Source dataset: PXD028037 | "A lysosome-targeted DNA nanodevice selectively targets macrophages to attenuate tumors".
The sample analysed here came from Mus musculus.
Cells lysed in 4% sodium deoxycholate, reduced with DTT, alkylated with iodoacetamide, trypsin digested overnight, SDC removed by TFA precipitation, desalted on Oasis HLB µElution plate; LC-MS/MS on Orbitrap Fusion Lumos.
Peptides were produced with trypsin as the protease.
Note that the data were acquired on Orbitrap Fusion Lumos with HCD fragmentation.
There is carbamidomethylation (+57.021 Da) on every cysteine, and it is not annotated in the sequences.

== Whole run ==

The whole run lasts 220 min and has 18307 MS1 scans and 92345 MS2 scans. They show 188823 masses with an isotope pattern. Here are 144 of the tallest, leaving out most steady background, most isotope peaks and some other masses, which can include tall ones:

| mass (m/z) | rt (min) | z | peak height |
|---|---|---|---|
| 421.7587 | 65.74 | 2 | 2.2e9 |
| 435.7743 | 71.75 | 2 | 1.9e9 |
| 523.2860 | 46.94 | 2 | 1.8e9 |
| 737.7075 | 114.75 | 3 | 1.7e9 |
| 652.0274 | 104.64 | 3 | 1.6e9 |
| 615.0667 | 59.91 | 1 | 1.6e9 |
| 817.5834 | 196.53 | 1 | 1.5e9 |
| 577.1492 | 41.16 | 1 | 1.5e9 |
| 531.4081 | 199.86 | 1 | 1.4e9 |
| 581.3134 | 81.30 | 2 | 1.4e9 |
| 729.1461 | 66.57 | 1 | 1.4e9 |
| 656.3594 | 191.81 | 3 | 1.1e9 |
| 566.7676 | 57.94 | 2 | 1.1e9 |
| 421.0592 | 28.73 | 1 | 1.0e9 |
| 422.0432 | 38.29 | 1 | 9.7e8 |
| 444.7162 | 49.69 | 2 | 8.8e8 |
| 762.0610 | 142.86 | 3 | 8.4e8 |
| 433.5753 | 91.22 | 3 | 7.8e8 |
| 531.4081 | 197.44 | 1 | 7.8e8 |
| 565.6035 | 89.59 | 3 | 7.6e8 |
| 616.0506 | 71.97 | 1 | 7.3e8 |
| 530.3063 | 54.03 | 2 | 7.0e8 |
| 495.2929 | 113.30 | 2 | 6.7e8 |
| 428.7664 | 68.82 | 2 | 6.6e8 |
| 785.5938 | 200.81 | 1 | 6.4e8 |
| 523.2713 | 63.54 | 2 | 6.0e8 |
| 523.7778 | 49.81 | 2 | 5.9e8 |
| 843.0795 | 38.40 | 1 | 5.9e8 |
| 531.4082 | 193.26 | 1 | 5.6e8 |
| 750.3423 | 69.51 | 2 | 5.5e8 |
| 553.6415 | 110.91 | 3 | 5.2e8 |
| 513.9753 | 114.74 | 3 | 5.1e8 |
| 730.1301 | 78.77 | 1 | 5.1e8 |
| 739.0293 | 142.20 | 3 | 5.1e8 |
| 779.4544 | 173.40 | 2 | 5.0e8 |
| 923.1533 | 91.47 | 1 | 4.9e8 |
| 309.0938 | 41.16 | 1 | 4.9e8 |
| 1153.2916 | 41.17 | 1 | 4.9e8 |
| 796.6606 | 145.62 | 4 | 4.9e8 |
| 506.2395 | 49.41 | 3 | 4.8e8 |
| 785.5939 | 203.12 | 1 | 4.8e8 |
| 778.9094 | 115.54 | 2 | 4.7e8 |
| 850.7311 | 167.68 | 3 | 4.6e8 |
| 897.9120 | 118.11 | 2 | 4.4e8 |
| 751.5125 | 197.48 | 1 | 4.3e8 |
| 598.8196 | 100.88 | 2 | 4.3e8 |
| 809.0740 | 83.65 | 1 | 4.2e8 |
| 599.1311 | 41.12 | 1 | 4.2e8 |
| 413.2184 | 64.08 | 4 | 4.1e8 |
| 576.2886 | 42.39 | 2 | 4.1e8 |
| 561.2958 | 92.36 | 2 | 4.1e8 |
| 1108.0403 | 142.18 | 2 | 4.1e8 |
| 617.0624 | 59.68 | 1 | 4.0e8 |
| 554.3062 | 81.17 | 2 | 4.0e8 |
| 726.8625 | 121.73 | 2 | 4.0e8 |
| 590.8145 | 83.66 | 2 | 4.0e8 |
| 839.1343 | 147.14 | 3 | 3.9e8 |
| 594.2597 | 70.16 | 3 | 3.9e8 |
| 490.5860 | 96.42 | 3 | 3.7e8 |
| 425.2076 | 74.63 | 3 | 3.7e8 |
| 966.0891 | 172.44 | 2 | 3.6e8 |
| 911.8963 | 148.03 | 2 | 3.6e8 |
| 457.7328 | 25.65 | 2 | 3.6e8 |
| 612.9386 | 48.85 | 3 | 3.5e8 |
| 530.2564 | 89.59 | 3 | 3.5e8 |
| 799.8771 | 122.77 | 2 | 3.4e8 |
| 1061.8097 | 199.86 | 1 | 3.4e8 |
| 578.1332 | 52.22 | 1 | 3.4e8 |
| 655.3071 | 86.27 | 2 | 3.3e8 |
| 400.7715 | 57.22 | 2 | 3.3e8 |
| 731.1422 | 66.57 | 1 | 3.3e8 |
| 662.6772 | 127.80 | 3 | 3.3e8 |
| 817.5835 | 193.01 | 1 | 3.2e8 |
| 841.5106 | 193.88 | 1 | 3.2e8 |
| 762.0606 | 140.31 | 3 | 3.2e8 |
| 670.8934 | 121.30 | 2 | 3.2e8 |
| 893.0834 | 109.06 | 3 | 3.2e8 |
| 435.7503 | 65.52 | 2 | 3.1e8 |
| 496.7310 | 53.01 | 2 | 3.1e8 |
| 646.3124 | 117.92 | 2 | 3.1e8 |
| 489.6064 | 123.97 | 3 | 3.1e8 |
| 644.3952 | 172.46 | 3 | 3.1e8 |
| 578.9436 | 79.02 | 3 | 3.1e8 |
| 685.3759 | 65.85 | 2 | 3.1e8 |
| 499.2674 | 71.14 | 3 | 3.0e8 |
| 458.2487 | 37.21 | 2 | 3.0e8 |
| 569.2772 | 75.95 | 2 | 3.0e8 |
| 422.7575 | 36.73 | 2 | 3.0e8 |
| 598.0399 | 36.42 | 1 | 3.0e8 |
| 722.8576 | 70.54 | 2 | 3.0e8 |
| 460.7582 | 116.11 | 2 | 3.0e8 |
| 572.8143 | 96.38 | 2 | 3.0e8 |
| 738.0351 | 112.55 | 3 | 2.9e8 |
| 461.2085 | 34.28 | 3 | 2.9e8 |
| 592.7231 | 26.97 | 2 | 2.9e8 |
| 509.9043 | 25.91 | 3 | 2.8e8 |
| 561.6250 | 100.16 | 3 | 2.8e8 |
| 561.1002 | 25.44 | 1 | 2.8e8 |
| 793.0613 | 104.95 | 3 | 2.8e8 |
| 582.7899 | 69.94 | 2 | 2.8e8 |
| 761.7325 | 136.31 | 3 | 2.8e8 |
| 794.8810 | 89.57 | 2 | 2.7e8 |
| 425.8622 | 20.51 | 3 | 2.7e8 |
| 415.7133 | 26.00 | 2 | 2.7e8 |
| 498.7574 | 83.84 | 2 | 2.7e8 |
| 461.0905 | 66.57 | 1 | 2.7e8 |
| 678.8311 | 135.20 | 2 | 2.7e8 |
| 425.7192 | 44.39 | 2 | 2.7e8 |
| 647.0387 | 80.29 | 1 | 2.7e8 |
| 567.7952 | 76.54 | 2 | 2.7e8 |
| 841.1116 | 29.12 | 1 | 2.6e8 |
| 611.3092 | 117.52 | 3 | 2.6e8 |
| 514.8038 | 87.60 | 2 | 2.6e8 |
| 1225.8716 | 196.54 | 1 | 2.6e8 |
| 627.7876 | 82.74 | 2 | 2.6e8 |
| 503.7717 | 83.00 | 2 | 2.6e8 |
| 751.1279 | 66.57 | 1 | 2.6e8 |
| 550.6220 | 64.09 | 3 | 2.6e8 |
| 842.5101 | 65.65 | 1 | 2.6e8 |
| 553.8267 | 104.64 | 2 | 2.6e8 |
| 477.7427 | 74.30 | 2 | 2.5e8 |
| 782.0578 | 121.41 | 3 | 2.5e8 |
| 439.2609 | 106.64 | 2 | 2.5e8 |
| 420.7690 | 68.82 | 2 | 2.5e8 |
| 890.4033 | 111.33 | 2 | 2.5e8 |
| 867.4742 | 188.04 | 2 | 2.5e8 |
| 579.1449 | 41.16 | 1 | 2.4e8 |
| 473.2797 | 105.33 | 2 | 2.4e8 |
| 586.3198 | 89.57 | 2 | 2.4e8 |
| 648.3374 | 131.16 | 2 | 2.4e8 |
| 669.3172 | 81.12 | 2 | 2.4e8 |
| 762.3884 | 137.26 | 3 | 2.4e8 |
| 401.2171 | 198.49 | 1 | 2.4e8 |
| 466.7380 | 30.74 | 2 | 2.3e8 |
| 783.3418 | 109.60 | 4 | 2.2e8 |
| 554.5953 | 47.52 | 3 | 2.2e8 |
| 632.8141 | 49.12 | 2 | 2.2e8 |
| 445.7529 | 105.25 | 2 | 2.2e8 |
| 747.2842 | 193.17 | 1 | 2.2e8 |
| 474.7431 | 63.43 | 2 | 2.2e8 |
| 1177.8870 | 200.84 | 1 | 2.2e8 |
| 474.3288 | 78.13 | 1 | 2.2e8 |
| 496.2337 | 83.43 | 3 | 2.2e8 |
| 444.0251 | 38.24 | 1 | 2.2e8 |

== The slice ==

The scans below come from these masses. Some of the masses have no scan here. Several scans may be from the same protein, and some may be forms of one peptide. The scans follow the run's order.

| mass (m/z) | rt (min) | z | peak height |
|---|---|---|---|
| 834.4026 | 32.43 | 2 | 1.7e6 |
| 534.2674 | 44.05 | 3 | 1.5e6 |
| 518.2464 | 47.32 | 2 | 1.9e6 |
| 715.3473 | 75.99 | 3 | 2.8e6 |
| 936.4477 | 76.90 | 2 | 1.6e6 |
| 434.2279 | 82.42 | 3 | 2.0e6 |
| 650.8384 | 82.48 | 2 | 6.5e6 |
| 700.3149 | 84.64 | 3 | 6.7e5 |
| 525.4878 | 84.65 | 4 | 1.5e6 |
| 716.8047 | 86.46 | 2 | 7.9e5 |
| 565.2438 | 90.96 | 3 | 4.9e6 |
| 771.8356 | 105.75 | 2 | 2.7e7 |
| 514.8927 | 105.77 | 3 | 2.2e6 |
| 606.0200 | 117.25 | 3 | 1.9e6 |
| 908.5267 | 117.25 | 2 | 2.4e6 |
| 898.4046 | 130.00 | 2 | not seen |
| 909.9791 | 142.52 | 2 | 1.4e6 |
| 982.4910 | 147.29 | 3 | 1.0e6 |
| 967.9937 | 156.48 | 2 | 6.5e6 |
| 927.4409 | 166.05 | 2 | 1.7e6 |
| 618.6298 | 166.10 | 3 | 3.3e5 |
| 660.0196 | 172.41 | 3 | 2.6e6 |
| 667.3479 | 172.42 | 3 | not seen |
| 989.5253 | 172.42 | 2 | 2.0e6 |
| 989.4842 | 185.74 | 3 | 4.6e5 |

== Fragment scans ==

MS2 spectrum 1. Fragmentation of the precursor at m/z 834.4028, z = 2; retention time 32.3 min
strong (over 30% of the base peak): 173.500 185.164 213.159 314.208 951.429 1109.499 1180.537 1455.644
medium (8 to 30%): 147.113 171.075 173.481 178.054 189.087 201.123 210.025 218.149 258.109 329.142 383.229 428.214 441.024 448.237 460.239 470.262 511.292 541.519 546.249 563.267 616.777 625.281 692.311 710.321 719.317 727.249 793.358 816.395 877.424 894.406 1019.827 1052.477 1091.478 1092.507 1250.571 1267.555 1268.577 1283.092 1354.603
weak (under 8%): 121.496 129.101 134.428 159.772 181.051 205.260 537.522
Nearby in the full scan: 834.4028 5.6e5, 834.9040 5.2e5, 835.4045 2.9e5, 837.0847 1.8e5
Likeliest peptide: IVTSSAGTGTTEDTEAK (99%)
Source protein: SAP domain-containing ribonucleoprotein (Sarnp, Q9D1J3)
Marked peaks: [(1109.499, "y11"), (185.164, "a2"), (951.429, "y9"), (213.159, "b2"), (1180.537, "y12"), (1455.644, "y15"), (314.208, "b3"), (894.406, "y8"), (1052.477, "y10"), (1354.603, "y14"), (1267.555, "y13"), (563.267, "y5"), (793.358, "y7"), (448.237, "y4"), (218.149, "y2"), (201.123, "y2-NH3"), (1091.478, "y11-H2O"), (692.311, "y6"), (171.075, "int. TS-H2O"), (383.229, "b4-H2O"), (470.262, "b5-H2O"), (719.317, "y15-H2O(2+)"), (546.249, "y5-NH3"), (189.087, "int. TS"), (625.281, "y13-H2O(2+)"), (147.113, "y1"), (129.101, "y1-H2O")]

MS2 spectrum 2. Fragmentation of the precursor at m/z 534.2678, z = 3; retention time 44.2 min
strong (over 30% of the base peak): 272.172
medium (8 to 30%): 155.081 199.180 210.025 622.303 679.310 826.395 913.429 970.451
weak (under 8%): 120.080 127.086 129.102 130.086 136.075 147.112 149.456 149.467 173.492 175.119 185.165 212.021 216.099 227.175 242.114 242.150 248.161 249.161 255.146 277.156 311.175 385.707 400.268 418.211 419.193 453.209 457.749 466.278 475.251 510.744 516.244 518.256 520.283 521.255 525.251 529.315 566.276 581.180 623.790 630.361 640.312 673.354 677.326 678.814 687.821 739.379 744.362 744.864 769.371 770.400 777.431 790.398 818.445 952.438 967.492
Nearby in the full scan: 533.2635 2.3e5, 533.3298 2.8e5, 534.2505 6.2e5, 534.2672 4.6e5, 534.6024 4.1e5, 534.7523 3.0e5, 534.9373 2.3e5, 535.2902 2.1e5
Likeliest peptide: LLQDCGHFTEKPR (99%)
Source protein: Proto-oncogene c-Rel (Rel, P15307)
Marked peaks: [(272.172, "y2"), (679.310, "y11-NH3(2+)"), (199.180, "a2"), (678.814, "y11-H2O(2+)"), (687.821, "y11(2+)"), (175.119, "y1"), (566.276, "y9(2+)"), (744.864, "y12(2+) M+1"), (623.790, "y10(2+)"), (744.362, "y12(2+)"), (777.431, "y6"), (630.361, "y5"), (255.146, "y2-NH3"), (227.175, "b2"), (400.268, "y3"), (457.749, "y7(2+)"), (120.080, "imm F"), (242.150, "int. LQ"), (529.315, "y4")]

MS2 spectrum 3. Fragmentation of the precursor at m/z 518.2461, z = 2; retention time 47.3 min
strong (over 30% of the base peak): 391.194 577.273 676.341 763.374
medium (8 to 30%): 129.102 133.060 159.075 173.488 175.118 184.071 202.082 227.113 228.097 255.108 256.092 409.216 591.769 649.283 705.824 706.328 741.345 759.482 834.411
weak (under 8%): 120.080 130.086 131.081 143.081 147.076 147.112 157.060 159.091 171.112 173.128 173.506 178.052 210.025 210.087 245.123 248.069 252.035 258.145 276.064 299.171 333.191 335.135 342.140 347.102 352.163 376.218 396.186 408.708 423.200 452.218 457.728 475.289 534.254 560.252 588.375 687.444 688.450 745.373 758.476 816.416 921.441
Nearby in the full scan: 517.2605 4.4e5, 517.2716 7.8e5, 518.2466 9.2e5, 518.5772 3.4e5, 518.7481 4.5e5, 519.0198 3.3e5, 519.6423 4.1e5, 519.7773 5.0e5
Likeliest peptide: GGSASVWSER (99%)
Source protein: Aldehyde dehydrogenase family 16 member A1 (Aldh16a1, Q571I9)
Marked peaks: [(577.273, "y4"), (763.374, "y6"), (676.341, "y5"), (391.194, "y3"), (184.071, "b3-H2O"), (834.411, "y7"), (175.118, "y1"), (255.108, "b4-H2O"), (202.082, "b3"), (159.075, "int. SA"), (159.091, "imm W"), (452.218, "y8-H2O(2+)"), (258.145, "int. ASV"), (342.140, "b5-H2O"), (408.708, "y7-H2O(2+)"), (131.081, "int. SA-CO"), (560.252, "y4-NH3"), (921.441, "y8")]

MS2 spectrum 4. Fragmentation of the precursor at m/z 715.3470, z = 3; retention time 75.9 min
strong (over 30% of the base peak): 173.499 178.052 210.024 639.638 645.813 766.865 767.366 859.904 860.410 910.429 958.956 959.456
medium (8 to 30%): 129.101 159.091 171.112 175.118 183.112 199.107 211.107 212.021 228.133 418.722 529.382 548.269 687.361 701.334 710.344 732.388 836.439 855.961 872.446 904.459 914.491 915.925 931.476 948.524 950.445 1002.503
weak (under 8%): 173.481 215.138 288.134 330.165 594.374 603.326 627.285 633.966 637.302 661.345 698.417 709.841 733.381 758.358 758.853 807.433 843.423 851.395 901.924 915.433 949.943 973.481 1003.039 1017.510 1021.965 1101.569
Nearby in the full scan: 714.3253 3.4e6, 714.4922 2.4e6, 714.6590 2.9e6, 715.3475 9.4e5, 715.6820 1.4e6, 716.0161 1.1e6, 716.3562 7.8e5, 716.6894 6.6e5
Likeliest peptide: LNPTWNQPNQDTEAGFRR (90%)
Source protein: MYG1 exonuclease (Myg1, Q9JK81)
Marked peaks: [(959.456, "y16(2+) M+1"), (958.956, "y16(2+)"), (860.410, "y14(2+) M+1"), (645.813, "y11(2+)"), (767.366, "y13(2+) M+1"), (859.904, "y14(2+)"), (766.865, "y13(2+)"), (639.638, "y16(3+)"), (910.429, "y15(2+)"), (228.133, "b2"), (950.445, "y16-NH3(2+)"), (175.118, "y1"), (701.334, "y12-NH3(2+)"), (211.107, "b2-NH3"), (159.091, "imm W"), (710.344, "y12(2+) M+1"), (836.439, "y7"), (418.722, "y7(2+)"), (709.841, "y12(2+)"), (758.853, "y13-NH3(2+) M+1"), (851.395, "y14-NH3(2+)"), (637.302, "y11-NH3(2+)"), (949.943, "y16-H2O(2+)"), (758.358, "y13-NH3(2+)"), (627.285, "int. PTWNQ")]

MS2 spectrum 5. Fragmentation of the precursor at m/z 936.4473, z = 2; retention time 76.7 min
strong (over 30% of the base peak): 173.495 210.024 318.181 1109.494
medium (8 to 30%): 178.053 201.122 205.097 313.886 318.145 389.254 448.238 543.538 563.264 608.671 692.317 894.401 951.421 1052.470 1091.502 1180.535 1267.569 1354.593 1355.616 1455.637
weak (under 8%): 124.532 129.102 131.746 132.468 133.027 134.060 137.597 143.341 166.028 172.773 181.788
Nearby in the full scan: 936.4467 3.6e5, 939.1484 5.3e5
Compared with scan 1, this peptide measures about 204.09 Da heavier. Shared peaks include that scan's y8, y9, y10, y11, y12, y13, y14 and y15.
Likeliest peptide: FGIVTSSAGTGTTEDTEAK (99%)
Source protein: SAP domain-containing ribonucleoprotein (Sarnp, Q9D1J3)
Marked peaks: [(318.181, "b3"), (1109.494, "y11"), (951.421, "y9"), (1455.637, "y15"), (1354.593, "y14"), (1267.569, "y13"), (1180.535, "y12"), (1052.470, "y10"), (205.097, "b2"), (448.238, "y4"), (894.401, "y8"), (692.317, "y6"), (563.264, "y5"), (201.122, "y2-NH3"), (129.102, "y1-H2O")]

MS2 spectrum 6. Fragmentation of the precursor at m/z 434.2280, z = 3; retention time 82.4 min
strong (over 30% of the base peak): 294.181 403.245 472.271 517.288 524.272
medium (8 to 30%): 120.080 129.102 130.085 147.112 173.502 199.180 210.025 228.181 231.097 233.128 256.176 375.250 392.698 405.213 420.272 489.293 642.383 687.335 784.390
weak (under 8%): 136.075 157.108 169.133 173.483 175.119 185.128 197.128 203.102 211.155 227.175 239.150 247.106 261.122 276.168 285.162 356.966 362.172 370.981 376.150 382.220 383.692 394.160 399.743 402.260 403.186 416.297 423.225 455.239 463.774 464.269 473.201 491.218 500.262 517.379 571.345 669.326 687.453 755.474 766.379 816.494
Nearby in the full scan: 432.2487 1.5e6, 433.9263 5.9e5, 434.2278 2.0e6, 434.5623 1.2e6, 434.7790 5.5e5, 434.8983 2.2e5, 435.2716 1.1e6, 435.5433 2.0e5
Likeliest peptide: RVFNPYTEFK (99%)
Source protein: EF-hand domain-containing protein D2 (Efhd2, Q9D8Y0)
Marked peaks: [(517.288, "b4"), (294.181, "y2"), (524.272, "y4"), (403.245, "b3"), (120.080, "b2-NH3(2+)"), (489.293, "a4"), (129.102, "y1-H2O"), (256.176, "b2"), (687.335, "y5"), (147.112, "y1"), (233.128, "int. PY-CO"), (375.250, "a3"), (231.097, "int. TE"), (228.181, "a2"), (784.390, "y6"), (405.213, "y3-H2O"), (392.698, "y6(2+)"), (130.085, "y1-NH3"), (500.262, "b4-NH3"), (669.326, "y5-H2O"), (136.075, "imm Y"), (423.225, "y3"), (203.102, "int. TE-CO"), (261.122, "int. PY"), (376.150, "int. YTE-H2O"), (394.160, "int. YTE"), (766.379, "y6-H2O"), (362.172, "int. PYT"), (239.150, "b2-NH3"), (383.692, "y6-H2O(2+)")]

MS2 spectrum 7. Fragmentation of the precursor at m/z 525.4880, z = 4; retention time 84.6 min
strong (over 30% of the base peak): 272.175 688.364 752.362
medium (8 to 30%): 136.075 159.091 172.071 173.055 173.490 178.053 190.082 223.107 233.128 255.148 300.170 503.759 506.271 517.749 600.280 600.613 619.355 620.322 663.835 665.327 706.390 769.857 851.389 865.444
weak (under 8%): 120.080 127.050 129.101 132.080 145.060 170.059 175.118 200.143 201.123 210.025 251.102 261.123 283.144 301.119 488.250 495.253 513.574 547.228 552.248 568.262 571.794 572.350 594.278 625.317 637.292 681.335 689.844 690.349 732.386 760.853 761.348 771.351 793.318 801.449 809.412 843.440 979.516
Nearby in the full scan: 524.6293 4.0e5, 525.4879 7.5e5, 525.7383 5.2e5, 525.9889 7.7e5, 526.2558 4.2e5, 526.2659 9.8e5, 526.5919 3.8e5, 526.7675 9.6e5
Likeliest peptide: DGQPYCEKDYHSLFSPR (99%)
Source protein: Paxillin (Pxn, Q8VI36)
Marked peaks: [(272.175, "y2"), (688.364, "y6-H2O"), (706.390, "y6"), (600.613, "y14(3+) M+1"), (600.280, "y14(3+)"), (255.148, "y2-NH3"), (233.128, "int. PY-CO"), (506.271, "y4"), (173.055, "b2"), (769.857, "y12(2+)"), (503.759, "y8(2+)"), (851.389, "y13(2+)"), (619.355, "y5"), (136.075, "imm Y"), (145.060, "a2"), (690.349, "y11(2+) M+1"), (261.123, "int. PY"), (301.119, "b3"), (793.318, "int. PYCEKD"), (120.080, "imm F"), (843.440, "y7"), (175.118, "y1"), (761.348, "y12-NH3(2+)"), (625.317, "y10(2+)"), (681.335, "y11-NH3(2+)"), (760.853, "y12-H2O(2+)"), (689.844, "y11(2+)"), (495.253, "y8-NH3(2+)"), (513.574, "y12(3+)"), (201.123, "int. SL")]
Likely interfering peptide: WISIM(ox)TER, charge 2, m/z 526.27; its peaks: b2 300.170, y4 552.248, y5 665.327, y6 752.362, y7 865.444

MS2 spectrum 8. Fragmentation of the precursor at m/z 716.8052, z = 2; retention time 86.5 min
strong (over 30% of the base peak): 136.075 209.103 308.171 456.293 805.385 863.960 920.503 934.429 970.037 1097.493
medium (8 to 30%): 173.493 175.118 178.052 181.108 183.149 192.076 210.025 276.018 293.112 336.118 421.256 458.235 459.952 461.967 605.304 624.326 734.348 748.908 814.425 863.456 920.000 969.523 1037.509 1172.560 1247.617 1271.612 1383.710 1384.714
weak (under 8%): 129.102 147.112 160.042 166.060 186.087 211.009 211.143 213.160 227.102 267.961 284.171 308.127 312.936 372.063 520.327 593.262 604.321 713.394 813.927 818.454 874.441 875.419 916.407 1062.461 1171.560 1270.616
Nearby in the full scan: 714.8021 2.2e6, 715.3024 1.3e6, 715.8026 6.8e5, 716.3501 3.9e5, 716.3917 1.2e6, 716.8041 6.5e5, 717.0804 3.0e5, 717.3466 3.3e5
Likeliest peptide: DGYYEAEFGPER (99%)
Source protein: Proto-oncogene c-Rel (Rel, P15307)
Marked peaks: [(136.075, "imm Y"), (805.385, "y7"), (1097.493, "y9"), (934.429, "y8"), (605.304, "y5"), (734.348, "y6"), (458.235, "y4"), (336.118, "b3"), (175.118, "y1"), (916.407, "y8-H2O"), (308.127, "a3")]

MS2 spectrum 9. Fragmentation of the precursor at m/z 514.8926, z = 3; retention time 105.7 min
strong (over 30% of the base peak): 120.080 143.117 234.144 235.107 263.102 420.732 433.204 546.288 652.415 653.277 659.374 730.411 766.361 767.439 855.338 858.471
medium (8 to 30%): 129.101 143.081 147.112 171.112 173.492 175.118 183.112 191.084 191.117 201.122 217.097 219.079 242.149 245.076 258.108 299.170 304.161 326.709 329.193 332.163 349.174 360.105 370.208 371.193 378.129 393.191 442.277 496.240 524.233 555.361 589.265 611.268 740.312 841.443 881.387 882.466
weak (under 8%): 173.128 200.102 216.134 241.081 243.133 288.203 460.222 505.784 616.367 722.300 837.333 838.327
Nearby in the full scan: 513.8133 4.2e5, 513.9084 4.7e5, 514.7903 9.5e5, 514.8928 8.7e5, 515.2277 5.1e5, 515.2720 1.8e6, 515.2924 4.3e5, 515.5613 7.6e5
Likeliest peptide: SMIQEVDEDFDSK (99%)
Source protein: EF-hand domain-containing protein D2 (Efhd2, Q9D8Y0)
Marked peaks: [(120.080, "imm F"), (855.338, "y7"), (234.144, "y2"), (219.079, "b2"), (611.268, "y5"), (496.240, "y4"), (191.084, "a2"), (740.312, "y6"), (589.265, "b5"), (349.174, "y3"), (129.101, "y1-H2O"), (371.193, "int. IQE"), (332.163, "b3"), (360.105, "int. DED"), (147.112, "y1"), (722.300, "y6-H2O"), (460.222, "b4"), (216.134, "y2-H2O"), (837.333, "y7-H2O")]
Likely interfering peptide: FDDPLLGPR, charge 2, m/z 515.27; its peaks: y1 175.118, b2 263.102, y3 329.193, b3 378.129, y4 442.277, y5 555.361, y6 652.415, y7 767.439, y8 882.466

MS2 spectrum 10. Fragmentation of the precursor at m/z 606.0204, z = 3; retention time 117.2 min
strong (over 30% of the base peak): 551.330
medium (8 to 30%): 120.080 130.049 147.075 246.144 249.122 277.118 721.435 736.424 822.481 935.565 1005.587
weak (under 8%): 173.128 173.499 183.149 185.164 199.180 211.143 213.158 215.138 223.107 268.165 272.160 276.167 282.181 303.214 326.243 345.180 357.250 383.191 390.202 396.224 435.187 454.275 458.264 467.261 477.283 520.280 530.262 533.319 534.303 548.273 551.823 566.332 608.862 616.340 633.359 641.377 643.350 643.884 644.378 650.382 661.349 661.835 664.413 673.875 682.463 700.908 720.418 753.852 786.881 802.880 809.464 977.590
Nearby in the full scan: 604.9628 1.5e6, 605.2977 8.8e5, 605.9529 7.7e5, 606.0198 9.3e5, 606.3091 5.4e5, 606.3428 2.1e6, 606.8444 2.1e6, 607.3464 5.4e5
Likeliest peptide: ATLAQRPAPVPLANAVVQ (99%)
Source protein: MYG1 exonuclease (Myg1, Q9JK81)
Marked peaks: [(147.075, "y1"), (822.481, "y16(2+)"), (1005.587, "b10"), (246.144, "y2"), (130.049, "y1-NH3"), (736.424, "b15(2+)"), (467.261, "b5-H2O"), (396.224, "b8-H2O(2+)"), (977.590, "a10"), (809.464, "b8"), (282.181, "int. PLA"), (566.332, "int. PLANAV"), (700.908, "b14(2+)"), (720.418, "b7-H2O"), (551.823, "b11(2+)"), (643.884, "b13(2+)"), (641.377, "b6"), (268.165, "b3-H2O")]

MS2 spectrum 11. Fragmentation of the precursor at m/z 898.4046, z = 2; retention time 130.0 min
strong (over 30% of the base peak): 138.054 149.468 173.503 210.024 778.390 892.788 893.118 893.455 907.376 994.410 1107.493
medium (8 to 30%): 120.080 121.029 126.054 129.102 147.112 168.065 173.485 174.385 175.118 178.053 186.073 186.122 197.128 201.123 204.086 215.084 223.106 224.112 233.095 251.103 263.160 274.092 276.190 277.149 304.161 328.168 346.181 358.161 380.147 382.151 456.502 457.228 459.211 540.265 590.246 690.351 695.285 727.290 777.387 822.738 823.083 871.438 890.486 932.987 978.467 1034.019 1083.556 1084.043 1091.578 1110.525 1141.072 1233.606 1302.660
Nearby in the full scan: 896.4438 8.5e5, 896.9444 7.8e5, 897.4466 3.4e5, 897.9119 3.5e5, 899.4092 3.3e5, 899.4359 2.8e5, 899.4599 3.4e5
Likeliest peptide: MTIEDVLSPDTCVCR (99%)
Source protein: G-patch domain and KOW motifs-containing protein (Gpkow, Q56A08)
Marked peaks: [(994.410, "y8"), (907.376, "y7"), (1107.493, "y9"), (358.161, "int. IED"), (590.246, "b5"), (328.168, "b3-H2O"), (459.211, "int. TIED"), (233.095, "b2"), (175.118, "y1"), (871.438, "b8-H2O"), (695.285, "y5"), (457.228, "int. IEDV"), (346.181, "b3"), (215.084, "b2-H2O")]

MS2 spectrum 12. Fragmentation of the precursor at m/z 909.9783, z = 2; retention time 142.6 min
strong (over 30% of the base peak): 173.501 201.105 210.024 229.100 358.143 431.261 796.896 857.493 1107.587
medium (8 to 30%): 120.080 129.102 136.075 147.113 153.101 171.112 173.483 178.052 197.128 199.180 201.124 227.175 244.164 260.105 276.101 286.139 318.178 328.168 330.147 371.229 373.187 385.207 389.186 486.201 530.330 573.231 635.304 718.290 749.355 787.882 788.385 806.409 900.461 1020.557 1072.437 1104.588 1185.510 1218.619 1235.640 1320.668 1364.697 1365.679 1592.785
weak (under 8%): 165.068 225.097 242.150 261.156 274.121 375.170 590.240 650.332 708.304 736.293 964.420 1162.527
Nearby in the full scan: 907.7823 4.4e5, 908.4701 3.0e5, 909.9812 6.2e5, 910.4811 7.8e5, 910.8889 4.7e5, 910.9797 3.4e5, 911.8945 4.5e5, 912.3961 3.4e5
Likeliest peptide: IIPMEQSYPMVVLGNK (99%)
Source protein: Ras-related protein Rab-7b (Rab7b, Q8VEA8)
Marked peaks: [(857.493, "y8"), (796.896, "y14(2+)"), (358.143, "int. PME"), (1107.587, "y10"), (229.100, "int. PM"), (431.261, "y4"), (201.105, "int. PM-CO"), (1020.557, "y9"), (530.330, "y5"), (486.201, "int. PMEQ"), (199.180, "a2"), (1364.697, "y12"), (1235.640, "y11"), (318.178, "y3"), (1218.619, "y11-NH3"), (788.385, "y14-NH3(2+)"), (129.102, "y1-H2O"), (573.231, "int. PMEQS"), (227.175, "b2"), (787.882, "y14-H2O(2+)"), (136.075, "imm Y"), (1592.785, "y14"), (147.113, "y1"), (171.112, "int. LG"), (328.168, "int. PMV"), (736.293, "int. PMEQSY"), (261.156, "y2")]

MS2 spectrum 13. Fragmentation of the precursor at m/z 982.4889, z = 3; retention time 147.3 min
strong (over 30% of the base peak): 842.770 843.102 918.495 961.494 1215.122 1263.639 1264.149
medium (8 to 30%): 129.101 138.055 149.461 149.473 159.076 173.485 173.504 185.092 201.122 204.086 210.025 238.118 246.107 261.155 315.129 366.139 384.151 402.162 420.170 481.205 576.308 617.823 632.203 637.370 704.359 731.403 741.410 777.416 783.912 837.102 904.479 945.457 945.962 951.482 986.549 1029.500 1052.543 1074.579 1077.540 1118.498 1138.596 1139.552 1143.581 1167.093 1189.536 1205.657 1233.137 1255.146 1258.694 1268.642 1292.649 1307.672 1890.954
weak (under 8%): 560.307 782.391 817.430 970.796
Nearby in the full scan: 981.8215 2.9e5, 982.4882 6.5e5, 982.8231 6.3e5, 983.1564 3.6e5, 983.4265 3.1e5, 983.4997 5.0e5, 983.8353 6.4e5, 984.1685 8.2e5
Likeliest peptide: TGSSSPPGGLSKPGSQLDSMLGSLQSDLNK (90%)
Source protein: Paxillin (Pxn, Q8VI36)
Marked peaks: [(1264.149, "y25(2+) M+1"), (961.494, "y9"), (1263.639, "y25(2+)"), (1215.122, "y24(2+)"), (1074.579, "y10"), (402.162, "b5-H2O"), (129.101, "y1-H2O"), (159.076, "b2"), (1255.146, "y25-NH3(2+)"), (945.962, "y18(2+) M+1"), (576.308, "y5"), (246.107, "b3"), (261.155, "y2"), (1292.649, "y12"), (315.129, "b4-H2O"), (945.457, "y18(2+)"), (904.479, "y8"), (704.359, "y6"), (420.170, "b5"), (817.430, "y7")]

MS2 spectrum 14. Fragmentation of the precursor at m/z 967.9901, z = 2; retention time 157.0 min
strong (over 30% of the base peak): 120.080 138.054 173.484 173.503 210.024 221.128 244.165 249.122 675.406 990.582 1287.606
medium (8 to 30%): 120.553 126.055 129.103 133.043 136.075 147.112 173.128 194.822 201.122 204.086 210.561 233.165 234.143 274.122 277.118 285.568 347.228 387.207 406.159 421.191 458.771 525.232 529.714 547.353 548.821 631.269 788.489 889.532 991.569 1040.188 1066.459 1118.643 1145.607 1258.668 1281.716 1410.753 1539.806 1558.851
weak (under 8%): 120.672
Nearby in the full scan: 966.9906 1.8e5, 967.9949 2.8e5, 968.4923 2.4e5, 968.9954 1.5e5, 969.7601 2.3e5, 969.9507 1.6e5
Likeliest peptide: TFFEEYQTTLGASILSK (99%)
Source protein: Ras-related protein Rab-7b (Rab7b, Q8VEA8)
Marked peaks: [(221.128, "a2"), (675.406, "y7"), (990.582, "y10"), (120.080, "imm F"), (249.122, "b2"), (234.143, "y2"), (1281.716, "y12"), (889.532, "y9"), (406.159, "int. FEE"), (1118.643, "y11"), (347.228, "y3"), (788.489, "y8"), (547.353, "y5"), (1410.753, "y13"), (525.232, "b4"), (147.112, "y1"), (1539.806, "y14"), (136.075, "imm Y"), (129.103, "y1-H2O")]

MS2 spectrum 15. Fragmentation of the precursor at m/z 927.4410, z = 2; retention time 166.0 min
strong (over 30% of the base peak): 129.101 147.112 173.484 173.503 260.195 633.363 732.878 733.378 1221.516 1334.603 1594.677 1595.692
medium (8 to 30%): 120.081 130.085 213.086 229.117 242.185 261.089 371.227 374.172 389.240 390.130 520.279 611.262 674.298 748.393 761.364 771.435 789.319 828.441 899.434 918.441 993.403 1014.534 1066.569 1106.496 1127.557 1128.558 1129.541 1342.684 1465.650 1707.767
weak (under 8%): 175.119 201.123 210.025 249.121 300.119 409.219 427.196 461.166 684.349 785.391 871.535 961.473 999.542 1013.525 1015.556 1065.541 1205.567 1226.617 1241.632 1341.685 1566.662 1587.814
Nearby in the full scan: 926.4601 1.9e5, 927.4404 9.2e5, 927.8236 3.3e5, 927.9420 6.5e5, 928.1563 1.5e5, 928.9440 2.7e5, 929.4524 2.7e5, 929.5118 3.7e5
Likeliest peptide: (pyro)-QYDAGRDGFIDLMELK (99%)
Source protein: EF-hand domain-containing protein D2 (Efhd2, Q9D8Y0)
Marked peaks: [(1221.516, "b11"), (260.195, "y2"), (147.112, "y1"), (733.378, "y13(2+) M+1"), (1334.603, "b12"), (633.363, "y5"), (1595.692, "b14 M+1"), (732.878, "y13(2+)"), (129.101, "y1-H2O"), (1594.677, "b14"), (993.403, "b9"), (130.085, "y1-NH3"), (1465.650, "b13"), (520.279, "y4"), (389.240, "y3"), (1106.496, "b10"), (371.227, "y3-H2O"), (789.319, "b7"), (229.117, "int. ID"), (748.393, "y6"), (611.262, "b11(2+)"), (261.089, "int. ME"), (1707.767, "b15"), (918.441, "precursor-H2O(2+)"), (374.172, "int. LME"), (390.130, "b3"), (120.081, "imm F"), (242.185, "y2-H2O"), (674.298, "b6"), (461.166, "b4"), (201.123, "int. ID-CO")]

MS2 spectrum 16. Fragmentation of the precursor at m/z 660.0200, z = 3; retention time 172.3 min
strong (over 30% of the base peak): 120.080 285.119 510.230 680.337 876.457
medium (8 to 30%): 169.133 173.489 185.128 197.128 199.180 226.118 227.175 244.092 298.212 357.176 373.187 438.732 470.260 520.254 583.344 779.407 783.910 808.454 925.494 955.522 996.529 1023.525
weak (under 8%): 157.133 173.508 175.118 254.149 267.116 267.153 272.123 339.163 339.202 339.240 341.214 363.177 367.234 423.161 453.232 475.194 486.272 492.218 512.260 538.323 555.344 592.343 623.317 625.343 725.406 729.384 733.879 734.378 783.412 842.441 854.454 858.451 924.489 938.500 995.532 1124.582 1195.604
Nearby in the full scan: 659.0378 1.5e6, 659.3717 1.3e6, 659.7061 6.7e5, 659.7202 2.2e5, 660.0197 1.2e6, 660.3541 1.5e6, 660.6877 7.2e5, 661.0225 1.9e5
Likeliest peptide: IINELPQFFPVGLPQHE (99%)
Source protein: Replication protein A 14 kDa subunit (Rpa3, Q9CQ71)
Marked peaks: [(120.080, "imm F"), (510.230, "y4"), (876.457, "y8"), (285.119, "y2"), (680.337, "y6"), (226.118, "int. PQ"), (470.260, "b4"), (583.344, "b5"), (199.180, "a2"), (438.732, "y8(2+)"), (373.187, "int. PQF"), (357.176, "int. INE"), (169.133, "int. PV-CO"), (808.454, "b7"), (779.407, "y7"), (955.522, "b8"), (227.175, "b2"), (244.092, "int. NE"), (520.254, "int. PQFF"), (197.128, "int. PV"), (1023.525, "y9"), (363.177, "int. PQH"), (623.317, "y5"), (254.149, "int. PVG"), (492.218, "y4-H2O"), (367.234, "int. PVGL"), (341.214, "b3"), (858.451, "y8-H2O"), (938.500, "b8-NH3"), (453.232, "b4-NH3"), (486.272, "int. LPQF"), (339.163, "int. INE-H2O"), (339.202, "int. LPQ"), (592.343, "int. PVGLPQ")]
Likely interfering peptide: ALLLVGDVAQAAEVAIEHR, charge 3, m/z 659.04; its peaks: y1 175.118, b2 185.128, b3 298.212, y5 625.343, y8 924.489, y9 995.532

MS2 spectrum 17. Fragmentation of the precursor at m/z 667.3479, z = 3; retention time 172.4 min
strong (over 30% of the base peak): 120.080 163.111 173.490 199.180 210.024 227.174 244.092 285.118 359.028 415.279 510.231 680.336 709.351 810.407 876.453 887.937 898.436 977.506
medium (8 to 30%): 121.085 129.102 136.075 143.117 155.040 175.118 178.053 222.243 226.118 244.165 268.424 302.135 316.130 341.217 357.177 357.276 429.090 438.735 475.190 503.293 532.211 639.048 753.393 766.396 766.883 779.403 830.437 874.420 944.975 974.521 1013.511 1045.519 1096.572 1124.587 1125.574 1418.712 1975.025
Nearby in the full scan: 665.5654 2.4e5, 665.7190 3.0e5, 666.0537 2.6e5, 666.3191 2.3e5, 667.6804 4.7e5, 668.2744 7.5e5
Relative to scan 16, this peptide measures about 21.98 Da heavier. The peaks in common include scan 16's b2, b3, y2, y4, y6, y7, y8 and y8(2+). Shifted by that mass: scan 16's b7 to 830.437, b8 to 977.506.
Likeliest peptide: IINELPQFFPVGLPQHE with a sodium ion in place of a proton (+21.982 Da) (unlocalised) (90%)
Source protein: Replication protein A 14 kDa subunit (Rpa3, Q9CQ71)
Marked peaks: [(120.080, "imm F"), (199.180, "a2"), (510.231, "y4"), (285.118, "y2"), (876.453, "y8"), (977.506, "b8"), (227.174, "b2"), (680.336, "y6"), (830.437, "b7"), (1096.572, "a9"), (438.735, "y8(2+)"), (779.403, "y7"), (341.217, "b3"), (1124.587, "b9"), (121.085, "imm F M+1")]

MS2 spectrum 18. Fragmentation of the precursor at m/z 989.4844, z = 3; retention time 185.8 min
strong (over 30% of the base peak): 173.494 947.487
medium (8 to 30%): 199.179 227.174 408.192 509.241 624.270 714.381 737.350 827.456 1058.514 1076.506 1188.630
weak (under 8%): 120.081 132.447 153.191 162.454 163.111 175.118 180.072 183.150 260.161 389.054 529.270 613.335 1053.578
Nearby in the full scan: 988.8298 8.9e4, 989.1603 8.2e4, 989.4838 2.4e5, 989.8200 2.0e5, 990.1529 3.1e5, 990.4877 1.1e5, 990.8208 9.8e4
Likeliest peptide: LLEETQLDMSEFDNLLQPIIDTCTK (90%)
Source protein: Calcium homeostasis endoplasmic reticulum protein (Cherp, Q8CGZ0)
Marked peaks: [(947.487, "y8"), (1058.514, "y9-NH3"), (737.350, "y6"), (1188.630, "y10"), (509.241, "y4"), (624.270, "y5"), (227.174, "b2"), (827.456, "b7"), (199.179, "a2"), (714.381, "b6"), (408.192, "y3"), (120.081, "imm F"), (529.270, "y9-H2O(2+)")]

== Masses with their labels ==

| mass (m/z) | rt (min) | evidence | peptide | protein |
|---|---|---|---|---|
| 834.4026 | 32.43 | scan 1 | IVTSSAGTGTTEDTEAK | Sarnp |
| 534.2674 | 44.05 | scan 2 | LLQDCGHFTEKPR | Rel |
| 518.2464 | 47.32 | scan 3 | GGSASVWSER | Aldh16a1 |
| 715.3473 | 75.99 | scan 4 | LNPTWNQPNQDTEAGFRR | Myg1 |
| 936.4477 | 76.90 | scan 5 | FGIVTSSAGTGTTEDTEAK | Sarnp |
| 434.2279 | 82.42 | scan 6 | RVFNPYTEFK | Efhd2 |
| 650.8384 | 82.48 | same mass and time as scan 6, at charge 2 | RVFNPYTEFK | Efhd2 |
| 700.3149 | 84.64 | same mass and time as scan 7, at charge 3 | DGQPYCEKDYHSLFSPR | Pxn |
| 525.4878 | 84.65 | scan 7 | DGQPYCEKDYHSLFSPR | Pxn |
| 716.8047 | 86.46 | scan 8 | DGYYEAEFGPER | Rel |
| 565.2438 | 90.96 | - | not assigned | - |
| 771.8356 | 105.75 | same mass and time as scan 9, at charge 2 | SMIQEVDEDFDSK | Efhd2 |
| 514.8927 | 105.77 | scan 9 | SMIQEVDEDFDSK | Efhd2 |
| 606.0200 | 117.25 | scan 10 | ATLAQRPAPVPLANAVVQ | Myg1 |
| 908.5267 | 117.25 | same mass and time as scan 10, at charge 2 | ATLAQRPAPVPLANAVVQ | Myg1 |
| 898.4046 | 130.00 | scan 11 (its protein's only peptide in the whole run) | MTIEDVLSPDTCVCR | Gpkow (rests on one peptide) |
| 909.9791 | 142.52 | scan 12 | IIPMEQSYPMVVLGNK | Rab7b |
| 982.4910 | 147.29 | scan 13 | TGSSSPPGGLSKPGSQLDSMLGSLQSDLNK | Pxn |
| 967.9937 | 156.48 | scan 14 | TFFEEYQTTLGASILSK | Rab7b |
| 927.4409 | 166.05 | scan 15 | (pyro)-QYDAGRDGFIDLMELK | Efhd2 |
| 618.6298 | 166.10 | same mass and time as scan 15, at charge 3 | (pyro)-QYDAGRDGFIDLMELK | Efhd2 |
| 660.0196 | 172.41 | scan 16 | IINELPQFFPVGLPQHE | Rpa3 |
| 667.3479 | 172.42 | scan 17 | IINELPQFFPVGLPQHE and a sodium ion in place of a proton (+21.982 Da), position not fixed by the fragments | Rpa3 |
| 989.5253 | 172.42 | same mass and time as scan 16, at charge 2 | IINELPQFFPVGLPQHE | Rpa3 |
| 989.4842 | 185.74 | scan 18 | LLEETQLDMSEFDNLLQPIIDTCTK | Cherp |

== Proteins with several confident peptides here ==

- Scans 1 and 5: 2 peptides of SAP domain-containing ribonucleoprotein (Sarnp, Q9D1J3). These scans cover residues 181-199 of its 210 residues.
- Scans 2 and 8: 2 peptides of Proto-oncogene c-Rel (Rel, P15307). These scans cover residues 86-97 and 303-315 of its 587 residues.
- Scans 4 and 10: 2 peptides of MYG1 exonuclease (Myg1, Q9JK81). These scans cover residues 201-218 and 363-380 of its 380 residues.
- Scans 6, 9 and 15: 3 peptides of EF-hand domain-containing protein D2 (Efhd2, Q9D8Y0). These scans cover residues 78-87, 103-118 and 135-147 of its 240 residues.
- Scans 7 and 13: 2 peptides of Paxillin (Pxn, Q8VI36). These scans cover residues 318-347 and 400-416 of its 591 residues.
- Scans 12 and 14: 2 peptides of Ras-related protein Rab-7b (Rab7b, Q8VEA8). These scans cover residues 32-48 and 110-125 of its 199 residues.